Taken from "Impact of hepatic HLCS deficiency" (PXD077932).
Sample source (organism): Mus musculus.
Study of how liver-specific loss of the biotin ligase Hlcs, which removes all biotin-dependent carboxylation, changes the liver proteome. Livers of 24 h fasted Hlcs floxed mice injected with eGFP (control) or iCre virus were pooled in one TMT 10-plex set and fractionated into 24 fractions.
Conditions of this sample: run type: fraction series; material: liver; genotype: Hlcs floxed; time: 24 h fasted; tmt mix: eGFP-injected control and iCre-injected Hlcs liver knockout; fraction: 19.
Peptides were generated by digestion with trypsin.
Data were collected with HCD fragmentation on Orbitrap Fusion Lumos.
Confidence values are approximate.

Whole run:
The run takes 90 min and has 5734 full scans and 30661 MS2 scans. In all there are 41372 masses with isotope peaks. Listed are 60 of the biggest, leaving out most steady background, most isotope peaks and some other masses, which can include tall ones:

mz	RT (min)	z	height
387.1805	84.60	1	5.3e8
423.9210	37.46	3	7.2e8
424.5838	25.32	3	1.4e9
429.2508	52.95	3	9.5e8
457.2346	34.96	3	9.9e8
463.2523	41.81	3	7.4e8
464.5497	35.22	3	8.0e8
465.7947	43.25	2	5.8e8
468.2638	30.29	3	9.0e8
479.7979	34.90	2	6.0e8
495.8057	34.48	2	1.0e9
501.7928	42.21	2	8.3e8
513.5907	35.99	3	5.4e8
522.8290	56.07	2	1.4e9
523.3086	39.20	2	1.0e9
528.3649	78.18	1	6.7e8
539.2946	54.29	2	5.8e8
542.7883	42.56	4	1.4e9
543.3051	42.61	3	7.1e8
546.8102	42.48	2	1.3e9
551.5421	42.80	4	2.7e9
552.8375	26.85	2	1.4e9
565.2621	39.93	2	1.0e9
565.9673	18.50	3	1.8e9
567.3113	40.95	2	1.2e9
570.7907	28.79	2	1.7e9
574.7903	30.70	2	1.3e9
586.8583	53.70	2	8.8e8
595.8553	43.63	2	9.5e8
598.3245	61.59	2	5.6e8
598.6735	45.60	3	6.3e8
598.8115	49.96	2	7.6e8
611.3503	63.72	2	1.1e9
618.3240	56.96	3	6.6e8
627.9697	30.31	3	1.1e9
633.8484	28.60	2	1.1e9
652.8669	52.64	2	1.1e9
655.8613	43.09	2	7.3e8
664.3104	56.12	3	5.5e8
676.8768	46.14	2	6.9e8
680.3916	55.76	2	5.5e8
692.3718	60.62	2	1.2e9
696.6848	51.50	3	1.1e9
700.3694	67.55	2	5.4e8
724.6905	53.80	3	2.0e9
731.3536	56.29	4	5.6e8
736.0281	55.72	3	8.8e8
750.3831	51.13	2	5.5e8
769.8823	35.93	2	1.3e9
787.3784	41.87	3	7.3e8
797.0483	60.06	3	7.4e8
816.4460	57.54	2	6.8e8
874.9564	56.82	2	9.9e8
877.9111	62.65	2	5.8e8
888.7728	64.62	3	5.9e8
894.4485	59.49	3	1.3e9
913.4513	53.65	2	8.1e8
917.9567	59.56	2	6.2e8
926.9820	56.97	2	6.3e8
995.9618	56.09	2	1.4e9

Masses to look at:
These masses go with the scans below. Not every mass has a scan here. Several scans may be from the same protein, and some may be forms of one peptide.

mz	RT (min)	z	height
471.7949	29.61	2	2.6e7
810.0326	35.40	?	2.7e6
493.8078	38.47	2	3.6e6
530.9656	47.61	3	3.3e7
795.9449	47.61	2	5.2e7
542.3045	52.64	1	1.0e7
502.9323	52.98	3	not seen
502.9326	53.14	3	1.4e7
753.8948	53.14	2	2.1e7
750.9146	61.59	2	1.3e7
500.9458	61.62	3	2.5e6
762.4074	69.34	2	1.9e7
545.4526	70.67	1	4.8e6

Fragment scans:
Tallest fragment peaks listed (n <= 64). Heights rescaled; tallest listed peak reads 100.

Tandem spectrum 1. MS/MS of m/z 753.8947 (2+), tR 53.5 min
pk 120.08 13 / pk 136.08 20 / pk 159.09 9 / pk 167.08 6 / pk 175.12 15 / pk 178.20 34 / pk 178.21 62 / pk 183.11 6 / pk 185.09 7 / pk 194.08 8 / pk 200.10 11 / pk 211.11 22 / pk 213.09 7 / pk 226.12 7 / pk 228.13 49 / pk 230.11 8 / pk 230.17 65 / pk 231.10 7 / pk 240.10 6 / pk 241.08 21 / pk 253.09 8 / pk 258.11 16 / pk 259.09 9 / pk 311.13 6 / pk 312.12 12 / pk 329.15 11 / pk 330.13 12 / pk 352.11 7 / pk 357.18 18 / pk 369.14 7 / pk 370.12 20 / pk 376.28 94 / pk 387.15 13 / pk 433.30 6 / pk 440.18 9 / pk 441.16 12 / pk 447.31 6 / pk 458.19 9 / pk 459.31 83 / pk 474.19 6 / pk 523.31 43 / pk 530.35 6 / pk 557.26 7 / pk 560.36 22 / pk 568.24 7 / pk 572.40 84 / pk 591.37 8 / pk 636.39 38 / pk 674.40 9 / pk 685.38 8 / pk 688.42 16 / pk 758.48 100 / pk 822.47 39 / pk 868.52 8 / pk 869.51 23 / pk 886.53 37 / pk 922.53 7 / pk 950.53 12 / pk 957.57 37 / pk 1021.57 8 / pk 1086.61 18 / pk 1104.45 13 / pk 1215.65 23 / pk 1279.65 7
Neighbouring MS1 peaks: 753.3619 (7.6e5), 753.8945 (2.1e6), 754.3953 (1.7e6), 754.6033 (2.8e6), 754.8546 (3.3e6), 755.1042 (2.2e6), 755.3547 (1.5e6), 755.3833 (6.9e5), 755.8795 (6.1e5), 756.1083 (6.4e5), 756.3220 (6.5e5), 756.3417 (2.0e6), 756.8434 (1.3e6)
Peaks accounted for: 376.28 (y1), 523.31 (y2), 636.39 (y3), 822.47 (y4), 950.53 (y5), 1021.57 (y6), 1279.65 (y8), 228.13 (b2), 357.18 (b3), 557.26 (b5), 459.31 (y2-CH4SO), 572.40 (y3-CH4SO), 758.48 (y4-CH4SO), 886.53 (y5-CH4SO), 957.57 (y6-CH4SO), 1086.61 (y7-CH4SO), 1215.65 (y8-CH4SO), 211.11 (b2-NH3), 311.13 (int EAQ-H2O), 312.12 (int EEA-H2O), 329.15 (int EAQ), 330.13 (int EEA), 369.14 (int QEE-H2O), 387.15 (int QEE), 458.19 (int QEEA), 159.09 (imm(W)), 230.17 (intact tag)
Best hit: VQEEAQWLM[Oxidation]K[TMT6plex]
Conf.: 0.99
Runners-up: none found

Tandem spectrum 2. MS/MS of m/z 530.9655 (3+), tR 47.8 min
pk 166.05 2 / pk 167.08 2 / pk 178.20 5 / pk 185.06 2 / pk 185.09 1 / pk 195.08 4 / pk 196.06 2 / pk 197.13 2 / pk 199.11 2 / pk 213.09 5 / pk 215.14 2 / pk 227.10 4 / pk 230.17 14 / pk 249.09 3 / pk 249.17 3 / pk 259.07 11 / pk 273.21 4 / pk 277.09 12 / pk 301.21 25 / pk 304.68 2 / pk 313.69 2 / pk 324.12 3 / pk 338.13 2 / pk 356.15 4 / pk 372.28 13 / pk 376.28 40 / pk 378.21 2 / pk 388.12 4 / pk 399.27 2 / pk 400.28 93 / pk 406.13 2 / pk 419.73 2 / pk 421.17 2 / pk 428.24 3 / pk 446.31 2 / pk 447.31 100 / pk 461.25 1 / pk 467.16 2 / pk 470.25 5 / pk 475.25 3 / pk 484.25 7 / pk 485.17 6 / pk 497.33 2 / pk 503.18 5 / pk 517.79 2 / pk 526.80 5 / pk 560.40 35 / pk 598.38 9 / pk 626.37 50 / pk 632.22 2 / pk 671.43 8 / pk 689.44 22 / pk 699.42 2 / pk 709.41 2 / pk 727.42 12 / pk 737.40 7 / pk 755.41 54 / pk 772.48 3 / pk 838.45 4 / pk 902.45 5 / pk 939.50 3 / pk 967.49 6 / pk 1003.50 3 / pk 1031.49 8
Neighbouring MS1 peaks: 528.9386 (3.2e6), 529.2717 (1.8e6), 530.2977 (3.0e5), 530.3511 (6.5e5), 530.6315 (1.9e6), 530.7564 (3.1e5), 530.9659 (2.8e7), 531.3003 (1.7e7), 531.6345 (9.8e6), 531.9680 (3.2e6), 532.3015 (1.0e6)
Peaks accounted for: 376.28 (y1), 447.31 (y2), 560.40 (y3), 689.44 (y4), 301.21 (b1), 400.28 (b2), 497.33 (b3), 626.37 (b4), 755.41 (b5), 902.45 (b6), 1031.49 (b7), 671.43 (y4-H2O), 772.48 (y5-CH4SO), 737.40 (b5-H2O), 838.45 (b6-CH4SO), 967.49 (b7-CH4SO), 273.21 (a1), 372.28 (a2), 598.38 (a4), 727.42 (a5), 1003.50 (a7), 197.13 (int VP), 199.11 (int PE-CO), 227.10 (int PE), 249.09 (int EM[Oxidation]-CO), 259.07 (int EM[Oxidation]-H2O), 277.09 (int EM[Oxidation]), 338.13 (int PEE-H2O), 356.15 (int PEE), 388.12 (int EEM[Oxidation]-H2O), 406.13 (int EEM[Oxidation]), 503.18 (int PEEM[Oxidation]), 632.22 (int PEEM[Oxidation]E), 230.17 (intact tag)
Best hit: [TMT6plex]-AVPEEM[Oxidation]ELAK[TMT6plex]
Conf.: 0.99
Runners-up: none found

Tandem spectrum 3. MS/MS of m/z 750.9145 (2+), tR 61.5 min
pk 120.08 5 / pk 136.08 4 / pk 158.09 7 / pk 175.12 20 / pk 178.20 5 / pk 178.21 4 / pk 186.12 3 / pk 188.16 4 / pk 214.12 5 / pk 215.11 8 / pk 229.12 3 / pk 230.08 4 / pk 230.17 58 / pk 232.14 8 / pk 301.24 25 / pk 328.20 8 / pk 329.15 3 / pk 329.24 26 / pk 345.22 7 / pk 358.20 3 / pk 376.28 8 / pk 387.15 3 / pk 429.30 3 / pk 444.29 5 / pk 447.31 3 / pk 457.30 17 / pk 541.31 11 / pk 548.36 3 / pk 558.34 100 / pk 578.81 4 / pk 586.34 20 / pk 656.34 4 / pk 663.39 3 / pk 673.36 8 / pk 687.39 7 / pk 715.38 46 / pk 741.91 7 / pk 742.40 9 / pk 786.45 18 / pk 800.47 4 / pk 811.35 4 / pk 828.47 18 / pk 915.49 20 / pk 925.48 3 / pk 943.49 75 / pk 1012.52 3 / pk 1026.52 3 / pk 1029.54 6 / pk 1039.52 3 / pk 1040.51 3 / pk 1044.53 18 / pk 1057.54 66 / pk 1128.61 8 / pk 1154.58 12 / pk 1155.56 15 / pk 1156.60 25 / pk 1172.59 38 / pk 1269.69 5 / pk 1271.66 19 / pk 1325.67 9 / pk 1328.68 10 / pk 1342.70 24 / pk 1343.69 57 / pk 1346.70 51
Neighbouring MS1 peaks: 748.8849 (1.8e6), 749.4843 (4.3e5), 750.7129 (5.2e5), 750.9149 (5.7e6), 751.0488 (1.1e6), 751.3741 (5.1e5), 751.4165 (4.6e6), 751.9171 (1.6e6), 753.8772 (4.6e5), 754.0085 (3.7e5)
Peaks accounted for: 175.12 (y1), 232.14 (y2), 345.22 (y3), 444.29 (y4), 558.34 (y5), 673.36 (y6), 786.45 (y7), 915.49 (y8), 1044.53 (y9), 1172.59 (y10), 329.24 (b1), 457.30 (b2), 586.34 (b3), 715.38 (b4), 828.47 (b5), 943.49 (b6), 1057.54 (b7), 1156.60 (b8), 1269.69 (b9), 158.09 (y1-NH3), 215.11 (y2-NH3), 328.20 (y3-NH3), 541.31 (y5-NH3), 656.34 (y6-NH3), 1026.52 (y9-H2O), 1154.58 (y10-H2O), 1155.56 (y10-NH3), 925.48 (b6-H2O), 1039.52 (b7-H2O), 1040.51 (b7-NH3), 301.24 (a1), 429.30 (a2), 687.39 (a4), 800.47 (a5), 1029.54 (a7), 1128.61 (a8), 741.91 (p-H2O²⁺), 742.40 (p-NH3²⁺), 186.12 (int NV-CO), 214.12 (int NV), 229.12 (int ID), 230.08 (int DN), 329.15 (int DNV), 387.15 (int QEE), 230.17 (intact tag)
Best hit: [TMT6plex]-VQEEIDNVIGR
Conf.: 0.99
Runners-up: none found

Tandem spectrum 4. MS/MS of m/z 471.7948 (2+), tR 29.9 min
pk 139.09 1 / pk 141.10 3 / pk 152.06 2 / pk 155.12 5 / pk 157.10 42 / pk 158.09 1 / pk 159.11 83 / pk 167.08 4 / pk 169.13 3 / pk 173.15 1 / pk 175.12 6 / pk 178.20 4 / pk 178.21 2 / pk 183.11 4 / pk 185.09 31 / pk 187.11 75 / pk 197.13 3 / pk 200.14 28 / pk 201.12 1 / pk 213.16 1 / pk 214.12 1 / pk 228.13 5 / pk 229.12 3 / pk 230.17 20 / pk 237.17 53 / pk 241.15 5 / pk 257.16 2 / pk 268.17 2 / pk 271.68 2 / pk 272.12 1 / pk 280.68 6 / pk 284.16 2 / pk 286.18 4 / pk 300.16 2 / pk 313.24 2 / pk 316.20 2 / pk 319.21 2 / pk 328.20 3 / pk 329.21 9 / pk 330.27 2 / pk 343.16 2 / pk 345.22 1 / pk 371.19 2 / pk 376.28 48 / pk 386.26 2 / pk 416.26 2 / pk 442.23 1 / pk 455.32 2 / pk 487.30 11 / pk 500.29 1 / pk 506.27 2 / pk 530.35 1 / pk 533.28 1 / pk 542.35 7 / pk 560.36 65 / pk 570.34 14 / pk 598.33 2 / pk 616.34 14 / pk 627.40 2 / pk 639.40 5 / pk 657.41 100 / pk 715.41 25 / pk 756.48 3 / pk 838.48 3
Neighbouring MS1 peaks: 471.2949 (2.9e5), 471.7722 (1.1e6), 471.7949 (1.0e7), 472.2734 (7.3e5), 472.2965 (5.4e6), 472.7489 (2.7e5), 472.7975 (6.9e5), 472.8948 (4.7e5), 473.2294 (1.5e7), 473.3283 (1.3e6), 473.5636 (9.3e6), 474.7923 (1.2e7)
Peaks accounted for: 376.28 (y1), 756.48 (y5), 187.11 (b2), 284.16 (b3), 371.19 (b4), 159.11 (a2), 230.17 (intact tag)
Best hit: SVPSPVK[TMT6plex]
Conf.: 0.85
Runners-up: none found

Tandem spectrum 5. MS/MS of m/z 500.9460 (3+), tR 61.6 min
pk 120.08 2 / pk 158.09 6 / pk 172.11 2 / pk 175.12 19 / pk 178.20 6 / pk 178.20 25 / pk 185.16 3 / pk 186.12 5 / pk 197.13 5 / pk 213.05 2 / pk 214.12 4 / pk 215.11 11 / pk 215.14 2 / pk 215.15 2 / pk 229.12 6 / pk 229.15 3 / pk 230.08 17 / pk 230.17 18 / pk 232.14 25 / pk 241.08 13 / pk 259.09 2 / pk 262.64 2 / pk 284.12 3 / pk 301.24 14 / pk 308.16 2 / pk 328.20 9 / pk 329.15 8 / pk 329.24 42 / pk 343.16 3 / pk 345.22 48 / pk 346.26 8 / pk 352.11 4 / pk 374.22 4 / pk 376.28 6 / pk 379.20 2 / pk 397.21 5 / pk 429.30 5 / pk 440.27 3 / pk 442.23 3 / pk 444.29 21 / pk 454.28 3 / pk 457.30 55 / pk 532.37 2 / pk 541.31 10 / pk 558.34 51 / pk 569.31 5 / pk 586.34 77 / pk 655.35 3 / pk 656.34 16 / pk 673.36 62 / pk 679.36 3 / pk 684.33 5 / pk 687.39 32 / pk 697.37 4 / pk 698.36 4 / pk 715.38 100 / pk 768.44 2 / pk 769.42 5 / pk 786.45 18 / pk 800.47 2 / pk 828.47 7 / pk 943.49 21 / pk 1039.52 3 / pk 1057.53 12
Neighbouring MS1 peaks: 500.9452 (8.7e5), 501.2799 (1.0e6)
Same neutral mass as scan 3, in a different charge state and at about the same time. Shared peaks include that scan's b7, y1, y2, y3, y4, y5, y6 and y7.
Peaks accounted for: 175.12 (y1), 232.14 (y2), 345.22 (y3), 444.29 (y4), 558.34 (y5), 673.36 (y6), 786.45 (y7), 329.24 (b1), 457.30 (b2), 586.34 (b3), 715.38 (b4), 828.47 (b5), 943.49 (b6), 1057.53 (b7), 158.09 (y1-NH3), 215.11 (y2-NH3), 328.20 (y3-NH3), 541.31 (y5-NH3), 655.35 (y6-H2O), 656.34 (y6-NH3), 768.44 (y7-H2O), 769.42 (y7-NH3), 440.27 (b2-NH3), 569.31 (b3-NH3), 697.37 (b4-H2O), 698.36 (b4-NH3), 1039.52 (b7-H2O), 301.24 (a1), 429.30 (a2), 687.39 (a4), 800.47 (a5), 186.12 (int NV-CO), 214.12 (int NV), 229.12 (int ID), 230.08 (int DN), 241.08 (int EE-H2O), 259.09 (int EE), 329.15 (int DNV), 343.16 (int IDN), 442.23 (int IDNV), 230.17 (intact tag)
Best hit: [TMT6plex]-VQEEIDNVIGR
Conf.: 0.99
Runners-up: none found

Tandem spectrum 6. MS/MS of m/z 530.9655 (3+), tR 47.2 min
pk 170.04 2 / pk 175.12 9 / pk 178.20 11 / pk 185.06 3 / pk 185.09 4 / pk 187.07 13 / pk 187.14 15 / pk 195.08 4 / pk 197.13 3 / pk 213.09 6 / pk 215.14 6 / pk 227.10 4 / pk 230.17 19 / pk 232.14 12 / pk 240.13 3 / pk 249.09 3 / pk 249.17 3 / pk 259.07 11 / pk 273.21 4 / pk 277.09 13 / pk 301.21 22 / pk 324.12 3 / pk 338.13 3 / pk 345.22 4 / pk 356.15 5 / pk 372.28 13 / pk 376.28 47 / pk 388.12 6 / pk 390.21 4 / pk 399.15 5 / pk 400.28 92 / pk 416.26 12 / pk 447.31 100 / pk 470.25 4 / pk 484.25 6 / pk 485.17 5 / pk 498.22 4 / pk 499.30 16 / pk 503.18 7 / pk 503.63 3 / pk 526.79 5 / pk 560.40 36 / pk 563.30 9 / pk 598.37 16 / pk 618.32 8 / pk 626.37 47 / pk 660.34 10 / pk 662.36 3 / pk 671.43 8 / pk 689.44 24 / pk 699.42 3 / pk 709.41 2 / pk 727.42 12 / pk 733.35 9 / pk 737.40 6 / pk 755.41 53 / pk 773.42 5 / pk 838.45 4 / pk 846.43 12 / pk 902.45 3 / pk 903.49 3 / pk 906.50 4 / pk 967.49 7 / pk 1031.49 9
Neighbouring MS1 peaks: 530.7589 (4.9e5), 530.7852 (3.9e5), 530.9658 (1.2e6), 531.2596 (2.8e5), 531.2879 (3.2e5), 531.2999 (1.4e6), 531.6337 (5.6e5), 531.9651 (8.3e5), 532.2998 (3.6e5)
Same precursor as scan 2. The peaks in common include scan 2's b4, b5, b6, b7, y1, y2, y3 and y4.
Peaks accounted for: 376.28 (y1), 447.31 (y2), 560.40 (y3), 689.44 (y4), 345.22 (y4²⁺), 301.21 (b1), 400.28 (b2), 626.37 (b4), 755.41 (b5), 902.45 (b6), 1031.49 (b7), 671.43 (y4-H2O), 737.40 (b5-H2O), 838.45 (b6-CH4SO), 967.49 (b7-CH4SO), 273.21 (a1), 372.28 (a2), 598.37 (a4), 727.42 (a5), 197.13 (int VP), 227.10 (int PE), 249.09 (int EM[Oxidation]-CO), 259.07 (int EM[Oxidation]-H2O), 277.09 (int EM[Oxidation]), 338.13 (int PEE-H2O), 356.15 (int PEE), 503.18 (int PEEM[Oxidation]), 230.17 (intact tag)
Best hit: [TMT6plex]-AVPEEM[Oxidation]ELAK[TMT6plex]
Conf.: 0.99
Runners-up: none found

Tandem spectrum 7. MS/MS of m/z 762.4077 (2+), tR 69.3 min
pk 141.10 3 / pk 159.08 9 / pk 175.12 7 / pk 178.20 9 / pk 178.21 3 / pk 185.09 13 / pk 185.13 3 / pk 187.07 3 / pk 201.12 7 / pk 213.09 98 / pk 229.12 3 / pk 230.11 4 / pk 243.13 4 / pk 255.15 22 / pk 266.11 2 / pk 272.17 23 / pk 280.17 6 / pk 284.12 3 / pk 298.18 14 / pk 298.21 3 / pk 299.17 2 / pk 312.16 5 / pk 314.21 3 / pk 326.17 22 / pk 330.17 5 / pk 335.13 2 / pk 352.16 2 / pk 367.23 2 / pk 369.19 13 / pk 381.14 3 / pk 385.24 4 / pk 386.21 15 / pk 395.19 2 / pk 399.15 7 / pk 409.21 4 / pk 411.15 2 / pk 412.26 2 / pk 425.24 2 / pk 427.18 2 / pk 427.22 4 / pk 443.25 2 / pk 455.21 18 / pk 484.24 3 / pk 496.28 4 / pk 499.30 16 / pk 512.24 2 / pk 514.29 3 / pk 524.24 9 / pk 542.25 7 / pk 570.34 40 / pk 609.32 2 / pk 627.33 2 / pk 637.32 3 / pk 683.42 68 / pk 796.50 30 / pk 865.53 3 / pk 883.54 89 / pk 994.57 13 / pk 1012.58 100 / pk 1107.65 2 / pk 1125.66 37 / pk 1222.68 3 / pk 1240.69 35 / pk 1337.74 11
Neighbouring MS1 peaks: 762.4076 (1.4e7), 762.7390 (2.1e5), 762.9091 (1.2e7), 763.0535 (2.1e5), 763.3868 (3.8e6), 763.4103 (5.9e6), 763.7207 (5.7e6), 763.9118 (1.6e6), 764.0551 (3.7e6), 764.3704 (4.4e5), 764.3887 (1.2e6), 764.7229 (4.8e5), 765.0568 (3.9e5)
Peaks accounted for: 175.12 (y1), 272.17 (y2), 386.21 (y3), 499.30 (y4), 570.34 (y5), 683.42 (y6), 796.50 (y7), 883.54 (y8), 1012.58 (y9), 1125.66 (y10), 1240.69 (y11), 1337.74 (y12), 187.07 (b2), 284.12 (b3), 399.15 (b4), 512.24 (b5), 255.15 (y2-NH3), 369.19 (y3-NH3), 865.53 (y8-H2O), 994.57 (y9-H2O), 1107.65 (y10-H2O), 1222.68 (y11-H2O), 266.11 (b3-H2O), 381.14 (b4-H2O), 159.08 (a2), 484.24 (a5), 185.09 (int PD-CO), 185.13 (int LA), 201.12 (int SI), 213.09 (int PD), 229.12 (int DI), 243.13 (int IE), 298.21 (int ILA), 299.17 (int ALN), 312.16 (int IES-H2O), 314.21 (int SIL), 326.17 (int PDI), 330.17 (int IES), 385.24 (int SILA), 412.26 (int LALN), 443.25 (int IESI), 455.21 (int PDIE), 542.25 (int PDIES)
Best hit: DAPDIESILALNPR
Conf.: 0.99
Runners-up: none found

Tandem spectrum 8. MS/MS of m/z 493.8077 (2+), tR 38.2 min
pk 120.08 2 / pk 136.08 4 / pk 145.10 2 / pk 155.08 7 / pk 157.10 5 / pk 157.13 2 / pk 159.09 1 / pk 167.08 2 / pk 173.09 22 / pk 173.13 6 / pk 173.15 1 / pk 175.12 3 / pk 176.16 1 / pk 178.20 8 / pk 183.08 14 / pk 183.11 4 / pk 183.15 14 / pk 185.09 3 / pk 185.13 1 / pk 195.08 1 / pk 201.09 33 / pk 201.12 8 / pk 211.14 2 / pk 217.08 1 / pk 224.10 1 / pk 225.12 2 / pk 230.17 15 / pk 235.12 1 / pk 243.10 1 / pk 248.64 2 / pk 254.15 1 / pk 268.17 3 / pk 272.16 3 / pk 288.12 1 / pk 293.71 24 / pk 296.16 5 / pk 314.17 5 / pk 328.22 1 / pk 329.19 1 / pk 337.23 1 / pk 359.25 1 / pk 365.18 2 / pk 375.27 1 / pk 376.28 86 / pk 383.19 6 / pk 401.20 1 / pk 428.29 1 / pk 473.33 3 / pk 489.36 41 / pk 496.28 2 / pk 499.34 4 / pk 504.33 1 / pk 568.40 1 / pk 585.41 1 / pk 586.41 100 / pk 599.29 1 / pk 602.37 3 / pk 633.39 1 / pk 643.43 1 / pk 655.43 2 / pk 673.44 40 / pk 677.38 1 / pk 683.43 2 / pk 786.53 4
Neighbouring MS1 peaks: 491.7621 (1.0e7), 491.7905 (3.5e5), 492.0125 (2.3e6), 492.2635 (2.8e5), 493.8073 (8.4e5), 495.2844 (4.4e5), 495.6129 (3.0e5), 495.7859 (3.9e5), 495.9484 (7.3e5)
Peaks accounted for: 376.28 (y1), 489.36 (y2), 586.41 (y3), 673.44 (y4), 337.23 (y4²⁺), 786.53 (y5), 201.09 (b2), 314.17 (b3), 401.20 (b4), 359.25 (y1-NH3), 568.40 (y3-H2O), 655.43 (y4-H2O), 328.22 (y4-H2O²⁺), 183.08 (b2-H2O), 296.16 (b3-H2O), 383.19 (b4-H2O), 173.09 (a2), 157.10 (int SP-CO), 157.13 (int AL-CO), 167.08 (int SP-H2O), 173.13 (int LS-CO), 183.11 (int LS-H2O), 183.15 (int PI-CO), 185.09 (int SP), 185.13 (int AL), 201.12 (int LS), 211.14 (int PI), 254.15 (int ALS-H2O), 272.16 (int ALS), 230.17 (intact tag)
Best hit: EALSPIK[TMT6plex]
Conf.: 0.98
Runners-up: none found

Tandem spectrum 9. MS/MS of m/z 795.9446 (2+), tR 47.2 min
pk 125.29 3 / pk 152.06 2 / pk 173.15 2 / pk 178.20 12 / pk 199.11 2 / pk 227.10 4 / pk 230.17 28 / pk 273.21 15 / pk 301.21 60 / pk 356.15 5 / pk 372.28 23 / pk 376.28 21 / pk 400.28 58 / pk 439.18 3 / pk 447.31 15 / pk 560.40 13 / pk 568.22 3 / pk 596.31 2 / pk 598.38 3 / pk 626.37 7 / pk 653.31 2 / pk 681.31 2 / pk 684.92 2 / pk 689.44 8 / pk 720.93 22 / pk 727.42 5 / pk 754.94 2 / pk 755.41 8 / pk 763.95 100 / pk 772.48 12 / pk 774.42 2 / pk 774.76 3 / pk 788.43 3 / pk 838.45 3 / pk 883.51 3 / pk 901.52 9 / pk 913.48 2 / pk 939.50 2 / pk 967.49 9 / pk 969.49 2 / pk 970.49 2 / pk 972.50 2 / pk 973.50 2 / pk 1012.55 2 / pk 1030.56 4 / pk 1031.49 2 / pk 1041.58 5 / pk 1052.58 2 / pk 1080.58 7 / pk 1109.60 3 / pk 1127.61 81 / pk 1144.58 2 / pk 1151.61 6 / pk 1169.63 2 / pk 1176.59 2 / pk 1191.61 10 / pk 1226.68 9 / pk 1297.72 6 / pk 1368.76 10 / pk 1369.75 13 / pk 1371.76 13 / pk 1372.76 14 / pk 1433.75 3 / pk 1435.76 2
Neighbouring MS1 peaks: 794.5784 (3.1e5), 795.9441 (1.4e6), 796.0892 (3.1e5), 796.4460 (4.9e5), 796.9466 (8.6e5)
The same neutral mass as scan 2, at another charge. Recurring here: that scan's b2, b4, b5, b7, y1, y2, y3 and y4.
Peaks accounted for: 376.28 (y1), 447.31 (y2), 560.40 (y3), 689.44 (y4), 1191.61 (y8), 596.31 (y8²⁺), 301.21 (b1), 400.28 (b2), 626.37 (b4), 755.41 (b5), 1031.49 (b7), 1144.58 (b8), 772.48 (y5-CH4SO), 901.52 (y6-CH4SO), 1030.56 (y7-CH4SO), 1127.61 (y8-CH4SO), 1226.68 (y9-CH4SO), 838.45 (b6-CH4SO), 967.49 (b7-CH4SO), 1080.58 (b8-CH4SO), 1151.61 (b9-CH4SO), 273.21 (a1), 372.28 (a2), 598.38 (a4), 727.42 (a5), 763.95 (p-CH4SO²⁺), 356.15 (int PEE), 230.17 (intact tag)
Best hit: [TMT6plex]-AVPEEM[Oxidation]ELAK[TMT6plex]
Conf.: 0.99
Runners-up: none found

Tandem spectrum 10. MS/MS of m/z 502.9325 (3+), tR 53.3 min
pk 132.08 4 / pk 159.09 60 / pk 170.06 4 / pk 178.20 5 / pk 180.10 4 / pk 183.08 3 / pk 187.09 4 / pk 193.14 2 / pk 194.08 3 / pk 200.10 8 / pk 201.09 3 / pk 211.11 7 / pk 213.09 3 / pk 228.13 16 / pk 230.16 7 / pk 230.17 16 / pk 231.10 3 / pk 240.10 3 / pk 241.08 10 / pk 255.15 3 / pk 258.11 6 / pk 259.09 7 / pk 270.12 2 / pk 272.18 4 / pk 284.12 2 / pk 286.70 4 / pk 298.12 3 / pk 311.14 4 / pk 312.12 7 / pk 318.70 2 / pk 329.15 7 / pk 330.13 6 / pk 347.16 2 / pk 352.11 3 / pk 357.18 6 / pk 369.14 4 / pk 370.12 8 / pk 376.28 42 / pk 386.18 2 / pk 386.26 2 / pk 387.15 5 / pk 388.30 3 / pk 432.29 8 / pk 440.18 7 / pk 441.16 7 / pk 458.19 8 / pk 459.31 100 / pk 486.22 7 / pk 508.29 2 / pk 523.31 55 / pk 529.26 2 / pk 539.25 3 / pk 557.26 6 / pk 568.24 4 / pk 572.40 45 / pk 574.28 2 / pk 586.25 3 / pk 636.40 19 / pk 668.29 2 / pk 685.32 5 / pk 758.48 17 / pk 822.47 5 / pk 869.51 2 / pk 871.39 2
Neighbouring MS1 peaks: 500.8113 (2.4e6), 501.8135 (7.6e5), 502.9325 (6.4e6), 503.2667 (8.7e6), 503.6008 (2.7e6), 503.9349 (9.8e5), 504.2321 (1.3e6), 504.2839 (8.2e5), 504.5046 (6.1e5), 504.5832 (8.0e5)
The same neutral mass as scan 1, at another charge and at about the same time. The peaks in common include scan 1's b2, b3, b5, y1, y2, y3 and y4.
Peaks accounted for: 376.28 (y1), 523.31 (y2), 636.40 (y3), 318.70 (y3²⁺), 822.47 (y4), 228.13 (b2), 357.18 (b3), 486.22 (b4), 557.26 (b5), 685.32 (b6), 871.39 (b7), 459.31 (y2-CH4SO), 572.40 (y3-CH4SO), 286.70 (y3-CH4SO²⁺), 758.48 (y4-CH4SO), 211.11 (b2-NH3), 539.25 (b5-H2O), 668.29 (b6-NH3), 529.26 (a5), 311.14 (int EAQ-H2O), 312.12 (int EEA-H2O), 329.15 (int EAQ), 330.13 (int EEA), 369.14 (int QEE-H2O), 386.18 (int AQW), 387.15 (int QEE), 458.19 (int QEEA), 159.09 (imm(W)), 230.17 (intact tag)
Best hit: VQEEAQWLM[Oxidation]K[TMT6plex]
Conf.: 0.99
Runners-up: none found

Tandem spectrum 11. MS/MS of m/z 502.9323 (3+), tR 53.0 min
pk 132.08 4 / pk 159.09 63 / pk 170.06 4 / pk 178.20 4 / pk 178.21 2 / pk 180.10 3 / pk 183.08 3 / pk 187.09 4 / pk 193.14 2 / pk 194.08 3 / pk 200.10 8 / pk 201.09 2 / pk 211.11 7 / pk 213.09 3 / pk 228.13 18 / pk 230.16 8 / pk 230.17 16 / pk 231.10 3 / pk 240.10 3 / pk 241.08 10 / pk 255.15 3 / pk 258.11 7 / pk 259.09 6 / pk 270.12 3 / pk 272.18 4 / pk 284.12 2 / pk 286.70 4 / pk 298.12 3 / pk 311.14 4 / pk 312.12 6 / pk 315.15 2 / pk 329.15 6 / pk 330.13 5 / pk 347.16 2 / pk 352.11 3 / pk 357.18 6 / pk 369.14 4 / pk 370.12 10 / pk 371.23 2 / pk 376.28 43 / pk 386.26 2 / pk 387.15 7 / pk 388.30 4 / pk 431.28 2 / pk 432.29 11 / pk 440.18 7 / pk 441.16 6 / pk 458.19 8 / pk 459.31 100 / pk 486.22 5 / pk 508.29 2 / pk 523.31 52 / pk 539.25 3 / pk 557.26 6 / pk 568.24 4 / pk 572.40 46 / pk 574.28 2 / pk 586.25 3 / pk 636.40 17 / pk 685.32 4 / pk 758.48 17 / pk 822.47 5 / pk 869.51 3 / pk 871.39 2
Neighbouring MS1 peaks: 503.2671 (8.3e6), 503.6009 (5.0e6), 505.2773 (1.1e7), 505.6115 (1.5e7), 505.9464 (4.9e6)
Same neutral mass as scan 1, at another charge and at about the same time. Shared peaks include scan 1's b2, b3, b5, y1, y2, y3 and y4.
Peaks accounted for: 376.28 (y1), 523.31 (y2), 636.40 (y3), 822.47 (y4), 228.13 (b2), 357.18 (b3), 486.22 (b4), 557.26 (b5), 685.32 (b6), 871.39 (b7), 459.31 (y2-CH4SO), 572.40 (y3-CH4SO), 758.48 (y4-CH4SO), 211.11 (b2-NH3), 539.25 (b5-H2O), 311.14 (int EAQ-H2O), 312.12 (int EEA-H2O), 329.15 (int EAQ), 330.13 (int EEA), 369.14 (int QEE-H2O), 387.15 (int QEE), 458.19 (int QEEA), 159.09 (imm(W)), 230.17 (intact tag)
Best hit: VQEEAQWLM[Oxidation]K[TMT6plex]
Conf.: 0.99
Runners-up: none found

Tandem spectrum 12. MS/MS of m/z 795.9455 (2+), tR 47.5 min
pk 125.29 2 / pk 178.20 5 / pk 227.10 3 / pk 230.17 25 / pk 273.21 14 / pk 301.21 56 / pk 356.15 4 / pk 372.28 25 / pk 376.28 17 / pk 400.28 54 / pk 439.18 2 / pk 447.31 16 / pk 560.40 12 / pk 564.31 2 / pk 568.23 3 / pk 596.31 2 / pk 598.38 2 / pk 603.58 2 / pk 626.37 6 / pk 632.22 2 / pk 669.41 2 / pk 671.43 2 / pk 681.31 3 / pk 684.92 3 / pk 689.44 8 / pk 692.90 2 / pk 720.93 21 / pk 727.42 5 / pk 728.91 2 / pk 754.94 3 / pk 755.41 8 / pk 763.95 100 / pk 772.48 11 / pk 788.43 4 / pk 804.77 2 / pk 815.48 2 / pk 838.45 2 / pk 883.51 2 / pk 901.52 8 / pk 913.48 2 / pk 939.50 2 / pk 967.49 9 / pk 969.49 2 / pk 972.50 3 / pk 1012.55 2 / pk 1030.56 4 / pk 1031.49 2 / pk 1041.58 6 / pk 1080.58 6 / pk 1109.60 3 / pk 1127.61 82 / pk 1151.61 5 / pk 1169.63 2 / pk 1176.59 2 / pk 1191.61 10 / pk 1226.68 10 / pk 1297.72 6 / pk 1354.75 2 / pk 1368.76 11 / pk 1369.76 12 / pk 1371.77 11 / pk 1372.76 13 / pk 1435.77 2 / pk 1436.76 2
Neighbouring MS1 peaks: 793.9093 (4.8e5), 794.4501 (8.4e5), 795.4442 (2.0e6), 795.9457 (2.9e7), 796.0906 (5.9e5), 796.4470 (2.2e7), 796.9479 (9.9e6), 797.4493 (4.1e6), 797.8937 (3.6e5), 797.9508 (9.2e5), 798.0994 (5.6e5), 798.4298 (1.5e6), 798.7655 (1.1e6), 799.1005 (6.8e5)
Same neutral mass as scan 2, at another charge and at about the same time. Recurring here: scan 2's b2, b4, b5, b7, y1, y2, y3 and y4.
Peaks accounted for: 376.28 (y1), 447.31 (y2), 560.40 (y3), 689.44 (y4), 1191.61 (y8), 596.31 (y8²⁺), 301.21 (b1), 400.28 (b2), 626.37 (b4), 755.41 (b5), 1031.49 (b7), 671.43 (y4-H2O), 772.48 (y5-CH4SO), 901.52 (y6-CH4SO), 1030.56 (y7-CH4SO), 1127.61 (y8-CH4SO), 564.31 (y8-CH4SO²⁺), 1226.68 (y9-CH4SO), 838.45 (b6-CH4SO), 967.49 (b7-CH4SO), 1080.58 (b8-CH4SO), 1151.61 (b9-CH4SO), 273.21 (a1), 372.28 (a2), 598.38 (a4), 727.42 (a5), 763.95 (p-CH4SO²⁺), 356.15 (int PEE), 632.22 (int PEEM[Oxidation]E), 230.17 (intact tag)
Best hit: [TMT6plex]-AVPEEM[Oxidation]ELAK[TMT6plex]
Conf.: 0.99
Runners-up: none found

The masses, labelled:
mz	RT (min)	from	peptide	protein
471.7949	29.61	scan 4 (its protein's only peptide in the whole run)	SVPSPVK[TMT6plex]	Cdc25a (or a close relative) (rests on one peptide)
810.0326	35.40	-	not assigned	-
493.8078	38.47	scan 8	EALSPIK[TMT6plex]	Dpyd (or a close relative)
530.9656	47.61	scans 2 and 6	[TMT6plex]-AVPEEM[Oxidation]ELAK[TMT6plex]	Dpyd
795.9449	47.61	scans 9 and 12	[TMT6plex]-AVPEEM[Oxidation]ELAK[TMT6plex]	Dpyd
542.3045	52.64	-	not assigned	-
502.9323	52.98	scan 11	VQEEAQWLM[Oxidation]K[TMT6plex]	Cyp2c40
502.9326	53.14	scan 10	VQEEAQWLM[Oxidation]K[TMT6plex]	Cyp2c40
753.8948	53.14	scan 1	VQEEAQWLM[Oxidation]K[TMT6plex]	Cyp2c40
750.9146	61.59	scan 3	[TMT6plex]-VQEEIDNVIGR	Cyp2c40
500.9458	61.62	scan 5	[TMT6plex]-VQEEIDNVIGR	Cyp2c40
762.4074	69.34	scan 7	DAPDIESILALNPR	Dpyd
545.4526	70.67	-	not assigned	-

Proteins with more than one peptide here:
- Scans 1, 3, 5, 10 and 11: 2 peptides of Cytochrome P450 2C40 (Cyp2c40, P56657). These scans cover residues 145-154 and 323-333 of its 491 residues.
- Scans 2, 6, 7, 8, 9 and 12: 3 peptides of Dihydropyrimidine dehydrogenase [NADP(+)] (Dpyd, Q8CHR6). These scans cover residues 8-21, 372-381 and 449-455 of its 1025 residues. 1 of the peptides could also come from a close relative.